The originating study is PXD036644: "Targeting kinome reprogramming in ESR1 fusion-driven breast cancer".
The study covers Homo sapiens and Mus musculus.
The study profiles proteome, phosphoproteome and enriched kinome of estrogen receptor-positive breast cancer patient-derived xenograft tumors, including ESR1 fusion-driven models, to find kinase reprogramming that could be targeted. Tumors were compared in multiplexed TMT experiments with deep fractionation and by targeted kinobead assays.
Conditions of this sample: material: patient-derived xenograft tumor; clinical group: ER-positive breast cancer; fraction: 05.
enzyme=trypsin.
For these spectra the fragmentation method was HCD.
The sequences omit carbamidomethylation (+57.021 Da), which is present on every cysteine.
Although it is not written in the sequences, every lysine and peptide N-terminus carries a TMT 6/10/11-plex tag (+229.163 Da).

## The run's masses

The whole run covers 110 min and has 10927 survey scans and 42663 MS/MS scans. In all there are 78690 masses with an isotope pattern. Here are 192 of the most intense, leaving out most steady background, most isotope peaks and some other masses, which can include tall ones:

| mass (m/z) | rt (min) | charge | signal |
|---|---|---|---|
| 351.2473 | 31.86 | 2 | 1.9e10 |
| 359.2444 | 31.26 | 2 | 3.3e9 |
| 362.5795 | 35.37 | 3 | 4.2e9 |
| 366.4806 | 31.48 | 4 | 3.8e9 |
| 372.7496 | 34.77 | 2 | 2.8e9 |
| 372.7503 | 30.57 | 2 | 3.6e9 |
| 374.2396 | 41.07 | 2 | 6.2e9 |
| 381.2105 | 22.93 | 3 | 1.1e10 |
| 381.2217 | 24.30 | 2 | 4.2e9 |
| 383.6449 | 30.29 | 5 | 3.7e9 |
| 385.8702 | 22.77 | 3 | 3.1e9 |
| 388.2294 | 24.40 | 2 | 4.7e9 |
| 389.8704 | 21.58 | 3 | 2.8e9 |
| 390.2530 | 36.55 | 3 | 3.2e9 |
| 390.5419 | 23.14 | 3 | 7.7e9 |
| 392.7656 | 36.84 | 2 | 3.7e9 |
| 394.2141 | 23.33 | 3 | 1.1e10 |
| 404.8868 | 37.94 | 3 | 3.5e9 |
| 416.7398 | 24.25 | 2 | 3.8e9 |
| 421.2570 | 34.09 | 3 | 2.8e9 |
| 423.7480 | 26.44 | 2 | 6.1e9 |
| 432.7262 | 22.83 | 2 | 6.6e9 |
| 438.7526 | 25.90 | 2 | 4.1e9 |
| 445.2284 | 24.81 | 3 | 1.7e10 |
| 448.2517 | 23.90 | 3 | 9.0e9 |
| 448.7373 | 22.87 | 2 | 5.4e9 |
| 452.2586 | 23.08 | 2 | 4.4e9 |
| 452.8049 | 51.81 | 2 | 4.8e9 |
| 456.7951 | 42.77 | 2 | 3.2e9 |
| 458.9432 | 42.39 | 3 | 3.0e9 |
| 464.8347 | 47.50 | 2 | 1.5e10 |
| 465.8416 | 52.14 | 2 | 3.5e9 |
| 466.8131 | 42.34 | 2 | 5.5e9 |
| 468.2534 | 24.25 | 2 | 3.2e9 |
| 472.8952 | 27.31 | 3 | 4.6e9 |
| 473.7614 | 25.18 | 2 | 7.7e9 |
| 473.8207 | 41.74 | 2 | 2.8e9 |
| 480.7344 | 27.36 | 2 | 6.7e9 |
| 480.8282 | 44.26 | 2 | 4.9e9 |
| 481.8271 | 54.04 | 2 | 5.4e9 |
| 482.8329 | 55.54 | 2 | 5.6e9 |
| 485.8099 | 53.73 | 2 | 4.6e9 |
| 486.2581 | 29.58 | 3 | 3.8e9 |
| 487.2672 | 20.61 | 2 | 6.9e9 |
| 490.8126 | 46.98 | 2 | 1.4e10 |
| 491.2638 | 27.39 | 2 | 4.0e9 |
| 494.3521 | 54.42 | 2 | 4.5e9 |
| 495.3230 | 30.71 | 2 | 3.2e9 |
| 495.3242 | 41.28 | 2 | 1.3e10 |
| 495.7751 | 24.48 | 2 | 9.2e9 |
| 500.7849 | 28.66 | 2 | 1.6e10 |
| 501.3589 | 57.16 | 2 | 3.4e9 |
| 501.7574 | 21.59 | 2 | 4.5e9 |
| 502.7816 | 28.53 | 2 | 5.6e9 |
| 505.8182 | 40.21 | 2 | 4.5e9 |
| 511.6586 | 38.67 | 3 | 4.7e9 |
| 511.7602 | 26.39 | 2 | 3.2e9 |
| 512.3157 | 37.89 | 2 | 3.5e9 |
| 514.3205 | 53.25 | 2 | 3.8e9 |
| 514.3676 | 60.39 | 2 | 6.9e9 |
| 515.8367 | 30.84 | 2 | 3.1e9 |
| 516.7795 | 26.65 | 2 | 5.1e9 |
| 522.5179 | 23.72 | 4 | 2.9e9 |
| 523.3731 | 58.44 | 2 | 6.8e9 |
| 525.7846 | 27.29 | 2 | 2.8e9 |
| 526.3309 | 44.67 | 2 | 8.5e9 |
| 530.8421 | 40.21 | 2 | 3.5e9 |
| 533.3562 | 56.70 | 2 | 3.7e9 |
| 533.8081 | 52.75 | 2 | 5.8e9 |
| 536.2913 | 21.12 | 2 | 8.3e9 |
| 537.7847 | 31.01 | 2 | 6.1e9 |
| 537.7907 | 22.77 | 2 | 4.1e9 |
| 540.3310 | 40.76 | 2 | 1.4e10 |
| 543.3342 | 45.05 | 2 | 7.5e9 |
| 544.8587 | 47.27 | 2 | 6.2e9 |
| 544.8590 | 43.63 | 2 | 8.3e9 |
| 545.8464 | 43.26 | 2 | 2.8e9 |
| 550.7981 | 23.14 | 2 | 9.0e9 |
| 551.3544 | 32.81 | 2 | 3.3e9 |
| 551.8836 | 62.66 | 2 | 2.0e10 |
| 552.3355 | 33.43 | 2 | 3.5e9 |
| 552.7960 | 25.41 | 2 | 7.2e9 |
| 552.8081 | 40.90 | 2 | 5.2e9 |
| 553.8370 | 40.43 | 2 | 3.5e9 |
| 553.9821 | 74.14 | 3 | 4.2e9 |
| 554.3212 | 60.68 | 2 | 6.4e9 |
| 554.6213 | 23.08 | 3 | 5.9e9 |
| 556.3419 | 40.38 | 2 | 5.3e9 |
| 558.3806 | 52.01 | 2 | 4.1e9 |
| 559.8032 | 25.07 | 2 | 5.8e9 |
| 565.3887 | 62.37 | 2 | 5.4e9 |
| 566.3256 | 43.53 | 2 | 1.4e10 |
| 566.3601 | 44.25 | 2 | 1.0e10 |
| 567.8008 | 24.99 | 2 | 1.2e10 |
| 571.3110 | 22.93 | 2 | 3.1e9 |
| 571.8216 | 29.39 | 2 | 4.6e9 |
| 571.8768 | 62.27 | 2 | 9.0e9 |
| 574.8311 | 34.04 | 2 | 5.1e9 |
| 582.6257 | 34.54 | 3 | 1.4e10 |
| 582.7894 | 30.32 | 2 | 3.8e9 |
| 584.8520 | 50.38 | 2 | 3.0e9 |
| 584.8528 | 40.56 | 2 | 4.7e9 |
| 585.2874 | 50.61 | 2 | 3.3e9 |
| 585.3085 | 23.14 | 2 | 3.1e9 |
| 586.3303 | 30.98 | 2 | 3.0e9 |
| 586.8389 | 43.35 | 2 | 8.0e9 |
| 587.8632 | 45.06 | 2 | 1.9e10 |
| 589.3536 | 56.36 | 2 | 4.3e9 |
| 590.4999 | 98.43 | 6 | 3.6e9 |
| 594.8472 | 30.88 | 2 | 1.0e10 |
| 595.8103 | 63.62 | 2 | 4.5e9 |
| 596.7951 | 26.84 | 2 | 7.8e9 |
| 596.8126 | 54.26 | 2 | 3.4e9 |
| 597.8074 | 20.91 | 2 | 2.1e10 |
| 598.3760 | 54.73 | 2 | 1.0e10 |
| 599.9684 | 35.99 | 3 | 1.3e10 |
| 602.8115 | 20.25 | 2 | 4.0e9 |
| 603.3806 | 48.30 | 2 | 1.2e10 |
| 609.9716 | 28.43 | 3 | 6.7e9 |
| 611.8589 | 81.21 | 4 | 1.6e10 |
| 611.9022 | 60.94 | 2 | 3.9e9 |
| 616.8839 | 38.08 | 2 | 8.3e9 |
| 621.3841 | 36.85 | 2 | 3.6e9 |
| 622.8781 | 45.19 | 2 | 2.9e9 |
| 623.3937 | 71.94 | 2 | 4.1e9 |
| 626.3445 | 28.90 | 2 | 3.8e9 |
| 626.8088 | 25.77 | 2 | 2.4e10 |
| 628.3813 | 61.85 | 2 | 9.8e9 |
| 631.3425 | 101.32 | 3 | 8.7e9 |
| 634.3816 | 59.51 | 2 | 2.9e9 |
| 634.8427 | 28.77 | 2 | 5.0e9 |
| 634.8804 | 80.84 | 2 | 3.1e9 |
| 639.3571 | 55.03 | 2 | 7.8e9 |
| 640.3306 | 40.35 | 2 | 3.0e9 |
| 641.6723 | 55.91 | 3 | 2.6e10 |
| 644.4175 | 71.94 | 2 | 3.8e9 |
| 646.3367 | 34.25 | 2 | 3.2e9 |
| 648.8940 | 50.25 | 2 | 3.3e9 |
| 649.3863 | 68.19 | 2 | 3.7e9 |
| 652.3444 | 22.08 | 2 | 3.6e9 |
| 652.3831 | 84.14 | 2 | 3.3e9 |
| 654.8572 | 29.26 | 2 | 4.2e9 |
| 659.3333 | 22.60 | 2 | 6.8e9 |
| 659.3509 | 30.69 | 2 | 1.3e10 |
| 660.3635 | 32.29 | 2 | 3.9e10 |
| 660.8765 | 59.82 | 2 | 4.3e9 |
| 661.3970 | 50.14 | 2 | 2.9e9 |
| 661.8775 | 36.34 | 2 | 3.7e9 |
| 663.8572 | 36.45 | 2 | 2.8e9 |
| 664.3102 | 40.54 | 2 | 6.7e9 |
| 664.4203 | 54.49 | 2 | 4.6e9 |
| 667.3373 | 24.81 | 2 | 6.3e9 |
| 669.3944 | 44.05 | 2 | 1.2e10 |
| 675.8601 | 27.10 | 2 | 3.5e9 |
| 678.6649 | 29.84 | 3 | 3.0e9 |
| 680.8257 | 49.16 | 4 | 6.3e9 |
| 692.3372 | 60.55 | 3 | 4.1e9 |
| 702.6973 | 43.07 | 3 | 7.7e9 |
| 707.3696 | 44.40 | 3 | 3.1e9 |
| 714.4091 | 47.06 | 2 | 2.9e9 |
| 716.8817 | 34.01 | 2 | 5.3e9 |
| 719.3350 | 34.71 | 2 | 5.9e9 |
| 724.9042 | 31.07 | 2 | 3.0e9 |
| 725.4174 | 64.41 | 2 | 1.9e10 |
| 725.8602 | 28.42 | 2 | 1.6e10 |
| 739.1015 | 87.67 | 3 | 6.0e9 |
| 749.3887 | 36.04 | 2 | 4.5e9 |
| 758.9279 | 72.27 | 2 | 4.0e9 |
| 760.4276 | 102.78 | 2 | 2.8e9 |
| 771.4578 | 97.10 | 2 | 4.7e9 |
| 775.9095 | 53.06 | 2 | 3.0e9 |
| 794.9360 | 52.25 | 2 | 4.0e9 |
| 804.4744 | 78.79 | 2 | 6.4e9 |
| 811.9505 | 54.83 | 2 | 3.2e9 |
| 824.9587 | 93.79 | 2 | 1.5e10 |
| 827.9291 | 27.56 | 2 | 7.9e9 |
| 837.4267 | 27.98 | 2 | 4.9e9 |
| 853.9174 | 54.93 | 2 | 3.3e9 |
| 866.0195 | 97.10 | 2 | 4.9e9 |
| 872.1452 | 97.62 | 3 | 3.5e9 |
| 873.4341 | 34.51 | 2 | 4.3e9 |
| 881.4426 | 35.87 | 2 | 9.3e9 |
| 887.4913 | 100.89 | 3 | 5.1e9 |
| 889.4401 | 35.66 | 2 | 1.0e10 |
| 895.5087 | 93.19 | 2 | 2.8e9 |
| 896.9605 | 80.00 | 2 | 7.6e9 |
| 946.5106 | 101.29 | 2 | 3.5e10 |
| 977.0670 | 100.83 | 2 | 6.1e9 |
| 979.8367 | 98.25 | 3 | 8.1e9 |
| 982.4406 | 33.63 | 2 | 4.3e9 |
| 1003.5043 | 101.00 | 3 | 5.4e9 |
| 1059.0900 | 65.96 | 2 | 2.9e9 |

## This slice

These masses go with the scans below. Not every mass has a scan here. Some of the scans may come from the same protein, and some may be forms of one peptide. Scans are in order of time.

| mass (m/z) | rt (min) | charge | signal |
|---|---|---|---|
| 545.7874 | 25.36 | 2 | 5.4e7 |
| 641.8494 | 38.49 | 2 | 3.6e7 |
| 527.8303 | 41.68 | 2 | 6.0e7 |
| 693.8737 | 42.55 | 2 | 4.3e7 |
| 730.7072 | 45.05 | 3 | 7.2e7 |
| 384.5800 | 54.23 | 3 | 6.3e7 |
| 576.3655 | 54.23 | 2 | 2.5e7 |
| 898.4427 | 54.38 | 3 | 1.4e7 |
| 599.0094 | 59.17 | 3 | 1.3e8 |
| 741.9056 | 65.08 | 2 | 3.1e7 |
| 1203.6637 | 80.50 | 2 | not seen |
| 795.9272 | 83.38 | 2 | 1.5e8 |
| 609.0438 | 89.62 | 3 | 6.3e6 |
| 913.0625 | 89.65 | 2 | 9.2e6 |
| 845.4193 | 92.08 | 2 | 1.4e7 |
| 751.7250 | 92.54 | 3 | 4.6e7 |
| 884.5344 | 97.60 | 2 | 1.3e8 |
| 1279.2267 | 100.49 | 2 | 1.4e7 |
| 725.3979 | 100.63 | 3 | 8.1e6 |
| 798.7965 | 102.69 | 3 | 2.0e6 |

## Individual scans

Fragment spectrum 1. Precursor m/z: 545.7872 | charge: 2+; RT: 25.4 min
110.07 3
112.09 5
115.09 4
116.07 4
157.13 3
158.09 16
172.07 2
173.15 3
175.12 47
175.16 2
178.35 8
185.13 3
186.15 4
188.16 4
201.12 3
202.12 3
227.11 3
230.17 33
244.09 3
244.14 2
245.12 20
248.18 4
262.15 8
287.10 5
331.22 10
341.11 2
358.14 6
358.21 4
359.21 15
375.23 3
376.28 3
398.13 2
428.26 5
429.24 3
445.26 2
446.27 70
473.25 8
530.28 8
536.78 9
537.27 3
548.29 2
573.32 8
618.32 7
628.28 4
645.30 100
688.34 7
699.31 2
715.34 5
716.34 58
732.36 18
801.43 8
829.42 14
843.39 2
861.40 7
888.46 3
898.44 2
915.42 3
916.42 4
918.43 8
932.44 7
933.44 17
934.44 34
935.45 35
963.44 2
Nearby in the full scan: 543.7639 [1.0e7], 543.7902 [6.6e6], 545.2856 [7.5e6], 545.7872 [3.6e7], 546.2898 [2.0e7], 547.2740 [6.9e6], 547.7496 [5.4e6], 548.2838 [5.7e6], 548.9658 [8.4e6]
Proposed peptides:
* ENGDALSR (high, 99%)
Source protein: Cadherin EGF LAG seven-pass G-type receptor 2 (CELSR2, Q9HCU4)
Interpreted peaks:
mz,ion
175.12,y1
262.15,y2
375.23,y3
446.27,y4
618.32,y6
732.36,y7
359.21,b1
473.25,b2
530.28,b3
645.30,b4
716.34,b5
829.42,b6
158.09,y1-NH3
244.14,y2-H2O
245.12,y2-NH3
358.21,y3-NH3
428.26,y4-H2O
429.24,y4-NH3
715.34,y7-NH3
628.28,b4-NH3
699.31,b5-NH3
898.44,b7-H2O
331.22,a1
445.26,a2
688.34,a5
801.43,a6
536.78,parent-H2O++
537.27,parent-NH3++
157.13,int. AL-CO
172.07,int. NG
185.13,int. AL
201.12,int. LS
244.09,int. GDA
287.10,int. NGD
358.14,int. NGDA
112.09,imm R-NH3
230.17,tag ion

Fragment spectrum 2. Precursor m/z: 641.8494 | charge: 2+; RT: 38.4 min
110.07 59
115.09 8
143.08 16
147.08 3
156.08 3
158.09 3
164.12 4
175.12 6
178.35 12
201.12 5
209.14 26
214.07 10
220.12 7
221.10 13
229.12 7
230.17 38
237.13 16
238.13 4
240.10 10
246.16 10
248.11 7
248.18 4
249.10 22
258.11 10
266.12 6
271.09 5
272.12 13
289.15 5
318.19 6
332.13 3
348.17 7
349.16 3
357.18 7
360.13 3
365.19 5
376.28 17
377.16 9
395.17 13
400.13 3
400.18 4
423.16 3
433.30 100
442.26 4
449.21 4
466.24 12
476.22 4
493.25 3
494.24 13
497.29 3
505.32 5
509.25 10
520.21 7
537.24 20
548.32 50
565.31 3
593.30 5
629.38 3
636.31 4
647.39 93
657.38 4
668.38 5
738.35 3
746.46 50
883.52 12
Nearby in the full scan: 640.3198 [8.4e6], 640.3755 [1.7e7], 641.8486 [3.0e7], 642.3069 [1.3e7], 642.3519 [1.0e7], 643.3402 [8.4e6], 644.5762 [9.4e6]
Proposed peptides: no peptide assigned

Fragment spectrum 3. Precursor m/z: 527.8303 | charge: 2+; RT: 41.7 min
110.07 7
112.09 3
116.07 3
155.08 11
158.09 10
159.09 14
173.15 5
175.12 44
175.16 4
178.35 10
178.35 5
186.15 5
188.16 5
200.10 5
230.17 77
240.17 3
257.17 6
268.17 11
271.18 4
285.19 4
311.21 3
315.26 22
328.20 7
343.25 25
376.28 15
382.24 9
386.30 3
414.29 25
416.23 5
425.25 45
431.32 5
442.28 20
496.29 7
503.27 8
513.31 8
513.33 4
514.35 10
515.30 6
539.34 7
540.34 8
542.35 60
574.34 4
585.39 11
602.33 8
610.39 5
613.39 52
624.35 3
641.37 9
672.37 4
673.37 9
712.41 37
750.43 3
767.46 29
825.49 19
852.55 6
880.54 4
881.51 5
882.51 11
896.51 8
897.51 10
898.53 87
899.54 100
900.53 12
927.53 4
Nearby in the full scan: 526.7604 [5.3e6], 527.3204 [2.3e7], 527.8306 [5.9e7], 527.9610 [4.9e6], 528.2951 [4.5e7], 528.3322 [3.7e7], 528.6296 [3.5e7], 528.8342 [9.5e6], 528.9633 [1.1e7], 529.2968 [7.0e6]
Proposed peptides:
* LAQAPGLR (high, 99%)
Source protein: Cadherin EGF LAG seven-pass G-type receptor 2 (CELSR2, Q9HCU4)
Interpreted peaks:
mz,ion
175.12,y1
442.28,y4
513.31,y5
641.37,y6
712.41,y7
343.25,b1
414.29,b2
542.35,b3
613.39,b4
767.46,b6
880.54,b7
158.09,y1-NH3
271.18,y2-NH3
328.20,y3-NH3
425.25,y4-NH3
496.29,y5-NH3
624.35,y6-NH3
750.43,b6-NH3
315.26,a1
386.30,a2
514.35,a3
585.39,a4
852.55,a7
155.08,int. PG
200.10,int. AQ
268.17,int. PGL
112.09,imm R-NH3
230.17,tag ion
Probable co-eluting peptide: ADSVAWNPHK (3+), giving y1 376.28, b2 416.23, b3 503.27, y2 513.33, b4 602.33, y3 610.39, b5 673.37

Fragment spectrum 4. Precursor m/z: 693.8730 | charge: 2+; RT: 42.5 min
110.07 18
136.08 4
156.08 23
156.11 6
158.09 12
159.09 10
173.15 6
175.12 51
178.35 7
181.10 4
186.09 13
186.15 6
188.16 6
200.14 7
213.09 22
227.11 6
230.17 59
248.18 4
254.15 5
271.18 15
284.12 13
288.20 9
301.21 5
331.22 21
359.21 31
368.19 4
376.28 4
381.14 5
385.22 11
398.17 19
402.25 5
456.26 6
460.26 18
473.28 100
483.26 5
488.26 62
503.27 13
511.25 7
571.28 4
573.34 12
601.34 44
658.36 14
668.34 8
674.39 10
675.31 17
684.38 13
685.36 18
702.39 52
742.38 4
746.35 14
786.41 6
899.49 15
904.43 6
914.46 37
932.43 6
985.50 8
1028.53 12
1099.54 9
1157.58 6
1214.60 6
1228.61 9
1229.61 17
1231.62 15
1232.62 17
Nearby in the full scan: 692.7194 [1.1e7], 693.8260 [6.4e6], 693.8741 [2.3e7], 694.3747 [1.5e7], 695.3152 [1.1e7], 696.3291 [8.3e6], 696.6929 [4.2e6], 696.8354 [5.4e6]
Proposed peptides:
* EELTPDANIR (high, 99%)
Source protein: HEAT repeat-containing protein 5A (HEATR5A, Q86XA9)
Interpreted peaks:
mz,ion
175.12,y1
288.20,y2
402.25,y3
473.28,y4
685.36,y6
786.41,y7
899.49,y8
1028.53,y9
359.21,b1
488.26,b2
601.34,b3
702.39,b4
914.46,b6
985.50,b7
1099.54,b8
158.09,y1-NH3
271.18,y2-NH3
385.22,y3-NH3
456.26,y4-NH3
571.28,y5-NH3
668.34,y6-NH3
684.38,b4-H2O
331.22,a1
460.26,a2
573.34,a3
674.39,a4
186.09,int. AN
213.09,int. PD
284.12,int. PDA
398.17,int. PDAN
511.25,int. PDANI
230.17,tag ion

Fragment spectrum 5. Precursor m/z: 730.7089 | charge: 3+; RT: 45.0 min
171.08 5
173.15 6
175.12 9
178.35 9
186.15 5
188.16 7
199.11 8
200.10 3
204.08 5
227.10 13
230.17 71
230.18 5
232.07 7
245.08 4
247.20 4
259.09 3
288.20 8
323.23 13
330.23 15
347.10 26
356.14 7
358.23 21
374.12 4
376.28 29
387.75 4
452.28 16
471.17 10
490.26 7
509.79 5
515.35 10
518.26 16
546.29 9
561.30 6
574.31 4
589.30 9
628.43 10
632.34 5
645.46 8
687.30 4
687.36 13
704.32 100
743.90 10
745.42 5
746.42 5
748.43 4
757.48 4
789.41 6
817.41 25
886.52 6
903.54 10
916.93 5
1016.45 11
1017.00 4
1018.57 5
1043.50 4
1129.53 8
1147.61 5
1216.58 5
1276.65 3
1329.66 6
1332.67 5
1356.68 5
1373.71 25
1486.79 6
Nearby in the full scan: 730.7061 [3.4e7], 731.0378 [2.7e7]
Proposed peptides:
* QCADLPEEDEELRK (high, 99%)
Source protein: Vacuolar protein sorting-associated protein 18 homolog (VPS18, Q9P253)
Interpreted peaks:
mz,ion
376.28,y1
645.46,y3
323.23,y3++
387.75,y4++
903.54,y5
452.28,y5++
1018.57,y6
509.79,y6++
1147.61,y7
574.31,y7++
1276.65,y8
1373.71,y9
687.36,y9++
1486.79,y10
743.90,y10++
358.23,b1
518.26,b2
589.30,b3
704.32,b4
817.41,b5
1043.50,b7
515.35,y2-NH3
628.43,y3-NH3
757.48,y4-NH3
886.52,y5-NH3
1356.68,y9-NH3
687.30,b4-NH3
330.23,a1
490.26,a2
561.30,a3
789.41,a5
199.11,int. PE-CO
204.08,int. CA-CO
227.10,int. PE
232.07,int. CA
245.08,int. ED
259.09,int. EE
347.10,int. CAD
356.14,int. PEE
374.12,int. EED
471.17,int. PEED
230.17,tag ion

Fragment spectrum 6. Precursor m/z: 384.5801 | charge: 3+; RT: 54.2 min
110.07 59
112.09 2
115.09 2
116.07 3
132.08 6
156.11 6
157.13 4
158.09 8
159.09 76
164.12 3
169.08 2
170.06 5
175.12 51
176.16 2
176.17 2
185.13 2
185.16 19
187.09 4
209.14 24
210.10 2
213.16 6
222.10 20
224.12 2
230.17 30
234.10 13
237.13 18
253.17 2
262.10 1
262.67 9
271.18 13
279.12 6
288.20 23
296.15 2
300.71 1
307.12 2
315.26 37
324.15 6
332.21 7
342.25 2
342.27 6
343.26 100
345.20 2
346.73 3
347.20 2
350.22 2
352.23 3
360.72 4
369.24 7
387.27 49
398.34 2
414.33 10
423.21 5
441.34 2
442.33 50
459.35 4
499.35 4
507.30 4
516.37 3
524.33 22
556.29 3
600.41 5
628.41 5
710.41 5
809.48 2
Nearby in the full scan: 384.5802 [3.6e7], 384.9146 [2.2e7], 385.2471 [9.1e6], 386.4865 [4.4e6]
Proposed peptides:
* IVWHVIR (high, 99%)
Source protein: Carboxypeptidase B2 (Cpb2, Q9JHH6, Mus musculus)
Interpreted peaks:
mz,ion
175.12,y1
288.20,y2
387.27,y3
524.33,y4
262.67,y4++
710.41,y5
809.48,y6
343.26,b1
442.33,b2
628.41,b3
158.09,y1-NH3
271.18,y2-NH3
507.30,y4-NH3
347.20,y5-NH3++
315.26,a1
414.33,a2
600.41,a3
185.16,int. VI-CO
209.14,int. HV-CO
213.16,int. VI
237.13,int. HV
296.15,int. WH-CO
324.15,int. WH
350.22,int. HVI
423.21,int. VWH
110.07,imm H
112.09,imm R-NH3
159.09,imm W
230.17,tag ion

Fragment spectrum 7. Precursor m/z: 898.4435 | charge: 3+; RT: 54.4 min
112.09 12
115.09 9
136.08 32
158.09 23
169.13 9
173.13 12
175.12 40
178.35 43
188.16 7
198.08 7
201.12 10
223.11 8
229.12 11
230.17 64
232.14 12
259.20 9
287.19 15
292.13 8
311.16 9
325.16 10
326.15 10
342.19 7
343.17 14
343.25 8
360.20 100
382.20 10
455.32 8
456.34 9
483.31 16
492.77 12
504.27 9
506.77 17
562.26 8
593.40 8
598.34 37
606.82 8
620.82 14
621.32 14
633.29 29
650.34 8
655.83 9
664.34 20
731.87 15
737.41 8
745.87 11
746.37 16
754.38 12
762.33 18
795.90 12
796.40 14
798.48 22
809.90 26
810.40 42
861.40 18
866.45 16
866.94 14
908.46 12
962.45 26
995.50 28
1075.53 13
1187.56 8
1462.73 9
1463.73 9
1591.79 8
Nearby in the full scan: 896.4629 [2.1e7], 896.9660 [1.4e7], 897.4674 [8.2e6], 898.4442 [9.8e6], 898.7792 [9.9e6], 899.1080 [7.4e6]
Proposed peptides:
* GPVDREEVESYQLTVEASDQGR (high, 99%)
Source protein: Cadherin EGF LAG seven-pass G-type receptor 2 (CELSR2, Q9HCU4)
Interpreted peaks:
mz,ion
175.12,y1
232.14,y2
360.20,y3
562.26,y5
633.29,y6
762.33,y7
861.40,y8
962.45,y9
1075.53,y10
287.19,b1
483.31,b3
598.34,b4
506.77,b7++
620.82,b9++
664.34,b10++
745.87,b11++
809.90,b12++
158.09,y1-NH3
342.19,y3-H2O
343.17,y3-NH3
737.41,b5-NH3
995.50,b7-NH3
259.20,a1
455.32,a3
173.13,int. TV-CO
201.12,int. TV
229.12,int. EV
292.13,int. YQ
112.09,imm R-NH3
136.08,imm Y
230.17,tag ion
621.32,b9++ 13C
746.37,b11++ 13C
810.40,b12++ 13C

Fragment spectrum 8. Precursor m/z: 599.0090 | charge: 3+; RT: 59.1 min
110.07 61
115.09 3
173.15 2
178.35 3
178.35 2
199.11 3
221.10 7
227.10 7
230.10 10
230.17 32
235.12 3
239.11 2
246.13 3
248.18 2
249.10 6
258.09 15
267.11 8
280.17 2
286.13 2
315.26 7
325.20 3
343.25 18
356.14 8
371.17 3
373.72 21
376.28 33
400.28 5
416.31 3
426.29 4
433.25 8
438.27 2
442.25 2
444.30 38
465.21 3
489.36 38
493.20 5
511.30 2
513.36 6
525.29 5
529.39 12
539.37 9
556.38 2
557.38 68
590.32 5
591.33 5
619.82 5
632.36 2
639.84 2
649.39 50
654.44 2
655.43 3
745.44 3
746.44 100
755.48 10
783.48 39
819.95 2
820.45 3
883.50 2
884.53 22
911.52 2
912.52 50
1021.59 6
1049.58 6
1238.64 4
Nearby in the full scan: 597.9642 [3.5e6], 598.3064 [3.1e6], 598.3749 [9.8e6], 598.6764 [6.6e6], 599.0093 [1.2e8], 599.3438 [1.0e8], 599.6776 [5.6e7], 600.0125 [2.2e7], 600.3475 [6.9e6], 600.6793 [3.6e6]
Proposed peptides:
* LTLPEEHPCLK (high, 99%)
Source protein: Cadherin EGF LAG seven-pass G-type receptor 2 (CELSR2, Q9HCU4)
Interpreted peaks:
mz,ion
376.28,y1
489.36,y2
649.39,y3
325.20,y3++
746.44,y4
373.72,y4++
883.50,y5
442.25,y5++
1238.64,y8
619.82,y8++
343.25,b1
444.30,b2
557.38,b3
654.44,b4
783.48,b5
912.52,b6
1049.58,b7
525.29,b7++
632.36,y3-NH3
426.29,b2-H2O
539.37,b3-H2O
315.26,a1
416.31,a2
529.39,a3
755.48,a5
884.53,a6
1021.59,a7
199.11,int. PE-CO
227.10,int. PE
230.10,int. PC-CO
235.12,int. HP
239.11,int. EH-CO
249.10,int. EH-H2O
258.09,int. PC
267.11,int. EH
356.14,int. PEE
371.17,int. PCL
493.20,int. PEEH
110.07,imm H
230.17,tag ion

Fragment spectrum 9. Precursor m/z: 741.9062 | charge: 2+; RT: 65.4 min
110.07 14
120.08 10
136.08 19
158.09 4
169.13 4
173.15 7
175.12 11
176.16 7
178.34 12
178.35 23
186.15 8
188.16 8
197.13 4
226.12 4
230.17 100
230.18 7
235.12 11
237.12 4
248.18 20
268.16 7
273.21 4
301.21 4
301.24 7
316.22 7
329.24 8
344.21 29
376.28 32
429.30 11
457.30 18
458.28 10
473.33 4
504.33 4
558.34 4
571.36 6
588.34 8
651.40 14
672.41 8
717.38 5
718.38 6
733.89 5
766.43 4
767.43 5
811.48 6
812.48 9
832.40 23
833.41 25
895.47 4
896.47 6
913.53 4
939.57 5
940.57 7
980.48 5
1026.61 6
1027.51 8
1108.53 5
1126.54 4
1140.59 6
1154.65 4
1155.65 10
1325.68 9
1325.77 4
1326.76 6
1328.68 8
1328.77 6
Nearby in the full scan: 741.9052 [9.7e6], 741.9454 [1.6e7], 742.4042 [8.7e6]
Proposed peptides:
* NLMEDFQK (high, 99%)
Source protein: Vacuolar protein sorting-associated protein 45 (VPS45, Q9NRW7)
Interpreted peaks:
mz,ion
376.28,y1
504.33,y2
651.40,y3
766.43,y4
895.47,y5
344.21,b1
457.30,b2
588.34,b3
717.38,b4
832.40,b5
316.22,a1
429.30,a2
120.08,imm F
230.17,tag ion

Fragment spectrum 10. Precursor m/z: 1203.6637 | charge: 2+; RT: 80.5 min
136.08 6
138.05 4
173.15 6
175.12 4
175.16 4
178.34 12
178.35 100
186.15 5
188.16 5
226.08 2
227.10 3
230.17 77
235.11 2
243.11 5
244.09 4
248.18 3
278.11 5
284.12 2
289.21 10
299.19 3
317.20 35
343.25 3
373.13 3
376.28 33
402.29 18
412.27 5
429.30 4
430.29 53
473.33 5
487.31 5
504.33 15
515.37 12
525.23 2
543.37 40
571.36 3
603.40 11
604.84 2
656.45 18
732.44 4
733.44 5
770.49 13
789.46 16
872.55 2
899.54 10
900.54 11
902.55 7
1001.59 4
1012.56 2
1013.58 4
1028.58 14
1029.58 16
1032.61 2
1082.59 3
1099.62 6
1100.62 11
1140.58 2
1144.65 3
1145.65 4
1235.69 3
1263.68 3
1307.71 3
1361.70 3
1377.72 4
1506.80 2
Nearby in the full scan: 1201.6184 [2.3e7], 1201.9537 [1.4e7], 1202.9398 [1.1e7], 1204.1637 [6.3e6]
Proposed peptides:
* SLLLNEEAYNQLGEVQK (high, 99%)
Source protein: HEAT repeat-containing protein 5A (HEATR5A, Q86XA9)
Interpreted peaks:
mz,ion
376.28,y1
504.33,y2
603.40,y3
732.44,y4
789.46,y5
902.55,y6
1144.65,y8
1307.71,y9
317.20,b1
430.29,b2
543.37,b3
656.45,b4
770.49,b5
899.54,b6
1028.58,b7
1099.62,b8
487.31,y2-NH3
1013.58,y7-NH3
412.27,b2-H2O
1082.59,b8-NH3
289.21,a1
402.29,a2
515.37,a3
226.08,int. NE-H2O
235.11,int. AY
243.11,int. NQ
244.09,int. NE
278.11,int. YN
373.13,int. NEE
136.08,imm Y
230.17,tag ion
900.54,b6 13C
1029.58,b7 13C
1145.65,y8 13C

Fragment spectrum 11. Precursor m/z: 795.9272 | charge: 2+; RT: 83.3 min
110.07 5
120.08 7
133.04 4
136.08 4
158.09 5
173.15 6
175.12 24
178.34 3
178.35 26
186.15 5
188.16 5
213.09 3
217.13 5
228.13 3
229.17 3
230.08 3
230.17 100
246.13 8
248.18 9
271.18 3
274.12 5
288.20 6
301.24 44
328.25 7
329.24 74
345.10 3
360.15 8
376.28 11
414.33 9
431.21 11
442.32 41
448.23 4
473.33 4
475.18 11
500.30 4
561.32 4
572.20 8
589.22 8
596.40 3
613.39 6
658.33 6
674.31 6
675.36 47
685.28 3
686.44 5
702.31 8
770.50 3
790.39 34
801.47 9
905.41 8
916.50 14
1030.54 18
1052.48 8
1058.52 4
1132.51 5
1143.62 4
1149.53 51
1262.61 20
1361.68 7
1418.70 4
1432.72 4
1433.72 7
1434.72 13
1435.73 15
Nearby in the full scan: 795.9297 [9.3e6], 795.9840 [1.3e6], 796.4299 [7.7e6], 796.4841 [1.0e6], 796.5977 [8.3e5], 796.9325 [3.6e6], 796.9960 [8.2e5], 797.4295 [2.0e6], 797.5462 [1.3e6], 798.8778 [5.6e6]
Proposed peptides:
* VLPFDDNICLR (high, 99%)
Source protein: Cadherin EGF LAG seven-pass G-type receptor 2 (CELSR2, Q9HCU4) (or a close relative)
Interpreted peaks:
mz,ion
175.12,y1
288.20,y2
448.23,y3
561.32,y4
675.36,y5
790.39,y6
905.41,y7
1052.48,y8
1149.53,y9
1262.61,y10
329.24,b1
442.32,b2
686.44,b4
801.47,b5
916.50,b6
1030.54,b7
1143.62,b8
158.09,y1-NH3
271.18,y2-NH3
431.21,y3-NH3
658.33,y5-NH3
1132.51,y9-NH3
301.24,a1
414.33,a2
228.13,int. NI
230.08,int. DN
246.13,int. IC-CO
274.12,int. IC
345.10,int. DDN
360.15,int. PFD
475.18,int. PFDD
589.22,int. PFDDN
702.31,int. PFDDNI
120.08,imm F
133.04,imm C(cam)
230.17,tag ion

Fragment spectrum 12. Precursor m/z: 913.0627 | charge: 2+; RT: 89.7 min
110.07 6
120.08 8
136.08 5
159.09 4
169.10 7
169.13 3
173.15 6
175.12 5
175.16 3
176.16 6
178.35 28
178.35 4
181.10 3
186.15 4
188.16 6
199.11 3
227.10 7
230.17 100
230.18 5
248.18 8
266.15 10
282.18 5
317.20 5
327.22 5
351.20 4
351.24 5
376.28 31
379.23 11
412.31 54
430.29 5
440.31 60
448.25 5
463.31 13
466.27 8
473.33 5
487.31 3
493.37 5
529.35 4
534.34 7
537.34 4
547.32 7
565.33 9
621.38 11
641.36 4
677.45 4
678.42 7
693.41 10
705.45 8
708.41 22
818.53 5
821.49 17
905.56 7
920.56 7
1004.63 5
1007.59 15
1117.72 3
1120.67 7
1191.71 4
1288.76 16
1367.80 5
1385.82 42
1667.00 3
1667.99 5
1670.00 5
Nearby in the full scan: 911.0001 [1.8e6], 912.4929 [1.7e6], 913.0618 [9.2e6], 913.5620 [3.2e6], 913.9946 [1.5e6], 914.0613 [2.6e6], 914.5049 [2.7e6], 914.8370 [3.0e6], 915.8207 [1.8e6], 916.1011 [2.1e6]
Proposed peptides:
* PLPPALSVISSASK (high, 99%)
Source protein: HEAT repeat-containing protein 5A (HEATR5A, Q86XA9)
Interpreted peaks:
mz,ion
376.28,y1
463.31,y2
534.34,y3
621.38,y4
708.41,y5
821.49,y6
920.56,y7
1007.59,y8
1120.67,y9
1191.71,y10
1288.76,y11
1385.82,y12
693.41,y12++
327.22,b1
440.31,b2
705.45,b5
818.53,b6
905.56,b7
1004.63,b8
1117.72,b9
1367.80,y12-H2O
412.31,a2
677.45,a5
169.10,int. PA
266.15,int. PPA
282.18,int. PAL
379.23,int. LPPA
466.27,int. PPALS
565.33,int. PPALSV
230.17,tag ion

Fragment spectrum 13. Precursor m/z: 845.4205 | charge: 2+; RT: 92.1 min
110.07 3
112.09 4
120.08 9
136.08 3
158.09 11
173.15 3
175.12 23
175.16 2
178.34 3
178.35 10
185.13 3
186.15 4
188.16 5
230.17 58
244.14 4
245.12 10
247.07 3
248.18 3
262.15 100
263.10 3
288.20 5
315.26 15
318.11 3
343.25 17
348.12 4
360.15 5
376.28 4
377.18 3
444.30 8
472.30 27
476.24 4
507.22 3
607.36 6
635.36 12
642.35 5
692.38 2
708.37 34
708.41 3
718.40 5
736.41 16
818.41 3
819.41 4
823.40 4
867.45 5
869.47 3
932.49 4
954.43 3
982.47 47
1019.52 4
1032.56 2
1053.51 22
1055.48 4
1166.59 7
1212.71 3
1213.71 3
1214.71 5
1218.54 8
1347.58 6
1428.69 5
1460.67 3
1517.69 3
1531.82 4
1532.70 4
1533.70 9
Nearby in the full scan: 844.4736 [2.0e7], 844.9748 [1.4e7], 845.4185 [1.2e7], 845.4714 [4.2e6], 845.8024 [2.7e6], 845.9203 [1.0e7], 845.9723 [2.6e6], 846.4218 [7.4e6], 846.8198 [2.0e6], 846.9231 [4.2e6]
Proposed peptides:
* LEYTMDALFDSR (high, 99%)
Source protein: Cadherin EGF LAG seven-pass G-type receptor 2 (CELSR2, Q9HCU4)
Interpreted peaks:
mz,ion
175.12,y1
262.15,y2
377.18,y3
708.37,y6
823.40,y7
954.43,y8
1055.48,y9
1218.54,y10
1347.58,y11
343.25,b1
472.30,b2
635.36,b3
736.41,b4
867.45,b5
982.47,b6
1053.51,b7
1166.59,b8
1428.69,b10
158.09,y1-NH3
244.14,y2-H2O
245.12,y2-NH3
360.15,y3-NH3
507.22,y4-NH3
718.40,b4-H2O
315.26,a1
444.30,a2
607.36,a3
708.41,a4
185.13,int. AL
247.07,int. MD
263.10,int. FD
318.11,int. MDA
348.12,int. TMD
112.09,imm R-NH3
120.08,imm F
136.08,imm Y
230.17,tag ion

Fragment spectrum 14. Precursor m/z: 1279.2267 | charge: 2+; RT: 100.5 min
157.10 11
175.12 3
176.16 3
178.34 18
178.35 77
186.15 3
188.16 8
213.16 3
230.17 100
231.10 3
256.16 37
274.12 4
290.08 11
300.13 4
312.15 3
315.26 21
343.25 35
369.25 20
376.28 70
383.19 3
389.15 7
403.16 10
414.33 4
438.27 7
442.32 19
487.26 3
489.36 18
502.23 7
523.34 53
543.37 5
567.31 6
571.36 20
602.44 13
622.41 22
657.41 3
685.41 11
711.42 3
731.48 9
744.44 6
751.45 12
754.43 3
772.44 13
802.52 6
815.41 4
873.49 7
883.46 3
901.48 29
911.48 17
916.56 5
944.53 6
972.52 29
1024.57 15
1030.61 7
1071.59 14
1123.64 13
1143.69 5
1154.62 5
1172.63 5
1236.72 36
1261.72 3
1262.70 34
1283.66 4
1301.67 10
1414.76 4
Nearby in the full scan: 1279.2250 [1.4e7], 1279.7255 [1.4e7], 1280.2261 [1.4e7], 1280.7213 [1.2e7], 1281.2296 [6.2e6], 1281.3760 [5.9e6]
Proposed peptides:
* IVENSEAVTEILNNAELLK (high, 99%)
Source protein: 26S proteasome non-ATPase regulatory subunit 5 (Psmd5, Q8BJY1, Mus musculus)
Interpreted peaks:
mz,ion
376.28,y1
489.36,y2
602.44,y3
731.48,y4
802.52,y5
916.56,y6
1030.61,y7
1143.69,y8
343.25,b1
442.32,b2
571.36,b3
685.41,b4
772.44,b5
901.48,b6
972.52,b7
1071.59,b8
1172.63,b9
1301.67,b10
1414.76,b11
754.43,b5-H2O
883.46,b6-H2O
1154.62,b9-H2O
1283.66,b10-H2O
315.26,a1
414.33,a2
543.37,a3
657.41,a4
744.44,a5
873.49,a6
944.53,a7
300.13,int. NNA
230.17,tag ion

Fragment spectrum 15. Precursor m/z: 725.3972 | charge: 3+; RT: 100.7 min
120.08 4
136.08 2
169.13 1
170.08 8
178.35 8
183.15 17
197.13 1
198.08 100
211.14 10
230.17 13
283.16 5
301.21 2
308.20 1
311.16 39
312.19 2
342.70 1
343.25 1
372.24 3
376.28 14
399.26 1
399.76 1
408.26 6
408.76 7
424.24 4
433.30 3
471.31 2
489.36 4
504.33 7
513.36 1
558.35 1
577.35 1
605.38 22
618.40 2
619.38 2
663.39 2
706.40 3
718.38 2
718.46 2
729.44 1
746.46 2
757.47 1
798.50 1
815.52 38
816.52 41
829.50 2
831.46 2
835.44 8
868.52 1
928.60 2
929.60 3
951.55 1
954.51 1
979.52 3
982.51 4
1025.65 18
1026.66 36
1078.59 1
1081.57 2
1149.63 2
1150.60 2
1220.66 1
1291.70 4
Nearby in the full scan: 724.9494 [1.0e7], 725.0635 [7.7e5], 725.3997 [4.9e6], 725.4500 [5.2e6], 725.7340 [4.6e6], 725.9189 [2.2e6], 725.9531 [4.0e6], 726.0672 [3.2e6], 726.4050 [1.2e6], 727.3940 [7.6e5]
Proposed peptides:
* ISFEEFVSLM(+15.99)QELK (fairly high, 90%)
Source protein: Plastin-1 (PLS1, Q14651)
Interpreted peaks:
mz,ion
376.28,y1
489.36,y2
618.40,y3
746.46,y4
343.25,b1
577.35,b3
706.40,b4
835.44,b5
982.51,b6
1081.57,b7
729.44,y4-NH3
829.50,y5-CH4SO
1150.60,b8-H2O
954.51,a6
120.08,imm F
230.17,tag ion
Probable co-eluting peptide: AAVSCLWGK (2+), giving b2 372.24, y2 433.30, b3 471.31, b4 558.35, y3 619.38, b5 718.38, b6 831.46, y6 979.52, y7 1078.59, y8 1149.63

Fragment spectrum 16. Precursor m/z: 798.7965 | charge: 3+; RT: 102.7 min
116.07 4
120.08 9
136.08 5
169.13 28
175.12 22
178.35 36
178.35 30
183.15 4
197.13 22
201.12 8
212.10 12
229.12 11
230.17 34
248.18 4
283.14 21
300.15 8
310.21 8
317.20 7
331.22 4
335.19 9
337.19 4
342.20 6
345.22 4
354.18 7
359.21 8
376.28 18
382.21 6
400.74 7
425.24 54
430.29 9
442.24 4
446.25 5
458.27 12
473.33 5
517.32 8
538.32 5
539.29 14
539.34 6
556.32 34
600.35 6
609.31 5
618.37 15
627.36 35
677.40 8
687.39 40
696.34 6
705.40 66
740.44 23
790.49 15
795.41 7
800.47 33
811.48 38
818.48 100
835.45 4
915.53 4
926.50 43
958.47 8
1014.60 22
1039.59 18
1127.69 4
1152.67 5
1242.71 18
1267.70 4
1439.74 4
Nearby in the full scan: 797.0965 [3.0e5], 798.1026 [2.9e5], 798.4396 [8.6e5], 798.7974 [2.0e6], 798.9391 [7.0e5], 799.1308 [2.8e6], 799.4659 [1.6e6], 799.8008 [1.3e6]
Proposed peptides:
* SISTSLPVLDLIDAIAPNAVR (high, 99%)
Source protein: Plastin-1 (PLS1, Q14651)
Interpreted peaks:
mz,ion
175.12,y1
345.22,y3
556.32,y5
627.36,y6
740.44,y7
811.48,y8
926.50,y9
1039.59,y10
1152.67,y11
1267.70,y12
317.20,b1
430.29,b2
517.32,b3
618.37,b4
705.40,b5
818.48,b6
915.53,b7
1014.60,b8
1127.69,b9
1242.71,b10
442.24,y4-NH3
539.29,y5-NH3
600.35,b4-H2O
687.39,b5-H2O
800.47,b6-H2O
677.40,a5
790.49,a6
169.13,int. PV-CO
197.13,int. PV
201.12,int. IS
212.10,int. PN
229.12,int. LD
283.14,int. APN
300.15,int. IDA
310.21,int. LPV
342.20,int. LDL
354.18,int. APNA
382.21,int. PNAV
425.24,int. PVLD
538.32,int. PVLDL
230.17,tag ion
Probable co-eluting peptide: ESYSVYVYK (2+), giving y1 376.28, b2 446.25, y2 539.34, b3 609.31, b4 696.34, b5 795.41, b6 958.47

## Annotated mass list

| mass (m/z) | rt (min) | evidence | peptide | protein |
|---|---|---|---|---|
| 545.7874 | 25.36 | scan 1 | ENGDALSR | CELSR2 |
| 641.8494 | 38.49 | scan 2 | unassigned | - |
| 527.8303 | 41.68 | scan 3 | LAQAPGLR | CELSR2 |
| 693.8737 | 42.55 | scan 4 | EELTPDANIR | HEATR5A |
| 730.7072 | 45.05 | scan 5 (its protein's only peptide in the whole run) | QCADLPEEDEELRK | VPS18 (rests on one peptide) |
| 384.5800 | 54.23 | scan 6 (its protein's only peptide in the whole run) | IVWHVIR | Cpb2 (rests on one peptide) |
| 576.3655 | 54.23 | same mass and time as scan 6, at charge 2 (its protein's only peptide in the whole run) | IVWHVIR | Cpb2 (rests on one peptide) |
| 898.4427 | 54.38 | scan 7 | GPVDREEVESYQLTVEASDQGR | CELSR2 |
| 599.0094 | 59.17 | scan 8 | LTLPEEHPCLK | CELSR2 |
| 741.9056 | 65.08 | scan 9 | NLMEDFQK | VPS45 |
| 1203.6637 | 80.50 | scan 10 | SLLLNEEAYNQLGEVQK | HEATR5A |
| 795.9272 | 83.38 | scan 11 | VLPFDDNICLR | CELSR2 (or a close relative) |
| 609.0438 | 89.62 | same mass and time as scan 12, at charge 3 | PLPPALSVISSASK | HEATR5A |
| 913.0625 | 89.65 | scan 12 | PLPPALSVISSASK | HEATR5A |
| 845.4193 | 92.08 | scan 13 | LEYTMDALFDSR | CELSR2 |
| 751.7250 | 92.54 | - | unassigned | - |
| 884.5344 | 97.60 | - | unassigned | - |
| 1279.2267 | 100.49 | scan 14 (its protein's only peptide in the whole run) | IVENSEAVTEILNNAELLK | Psmd5 (rests on one peptide) |
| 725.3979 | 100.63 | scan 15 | ISFEEFVSLM(+15.99)QELK | PLS1 |
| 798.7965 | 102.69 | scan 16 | SISTSLPVLDLIDAIAPNAVR | PLS1 |

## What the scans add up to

- Scans 1, 3, 7, 8, 11 and 13: 6 peptides of Cadherin EGF LAG seven-pass G-type receptor 2 (CELSR2, Q9HCU4). These scans cover residues 129-139, 150-157, 216-227, 353-374, 1224-1234 and 2813-2820 of its 2923 residues. 1 of the peptides could also come from a close relative.
- Scans 4, 10 and 12: 3 peptides of HEAT repeat-containing protein 5A (HEATR5A, Q86XA9). These scans cover residues 6-22, 771-784 and 1112-1121 of its 2040 residues.
- Scans 15 and 16: 2 peptides of Plastin-1 (PLS1, Q14651). These scans cover residues 71-84 and 546-566 of its 629 residues.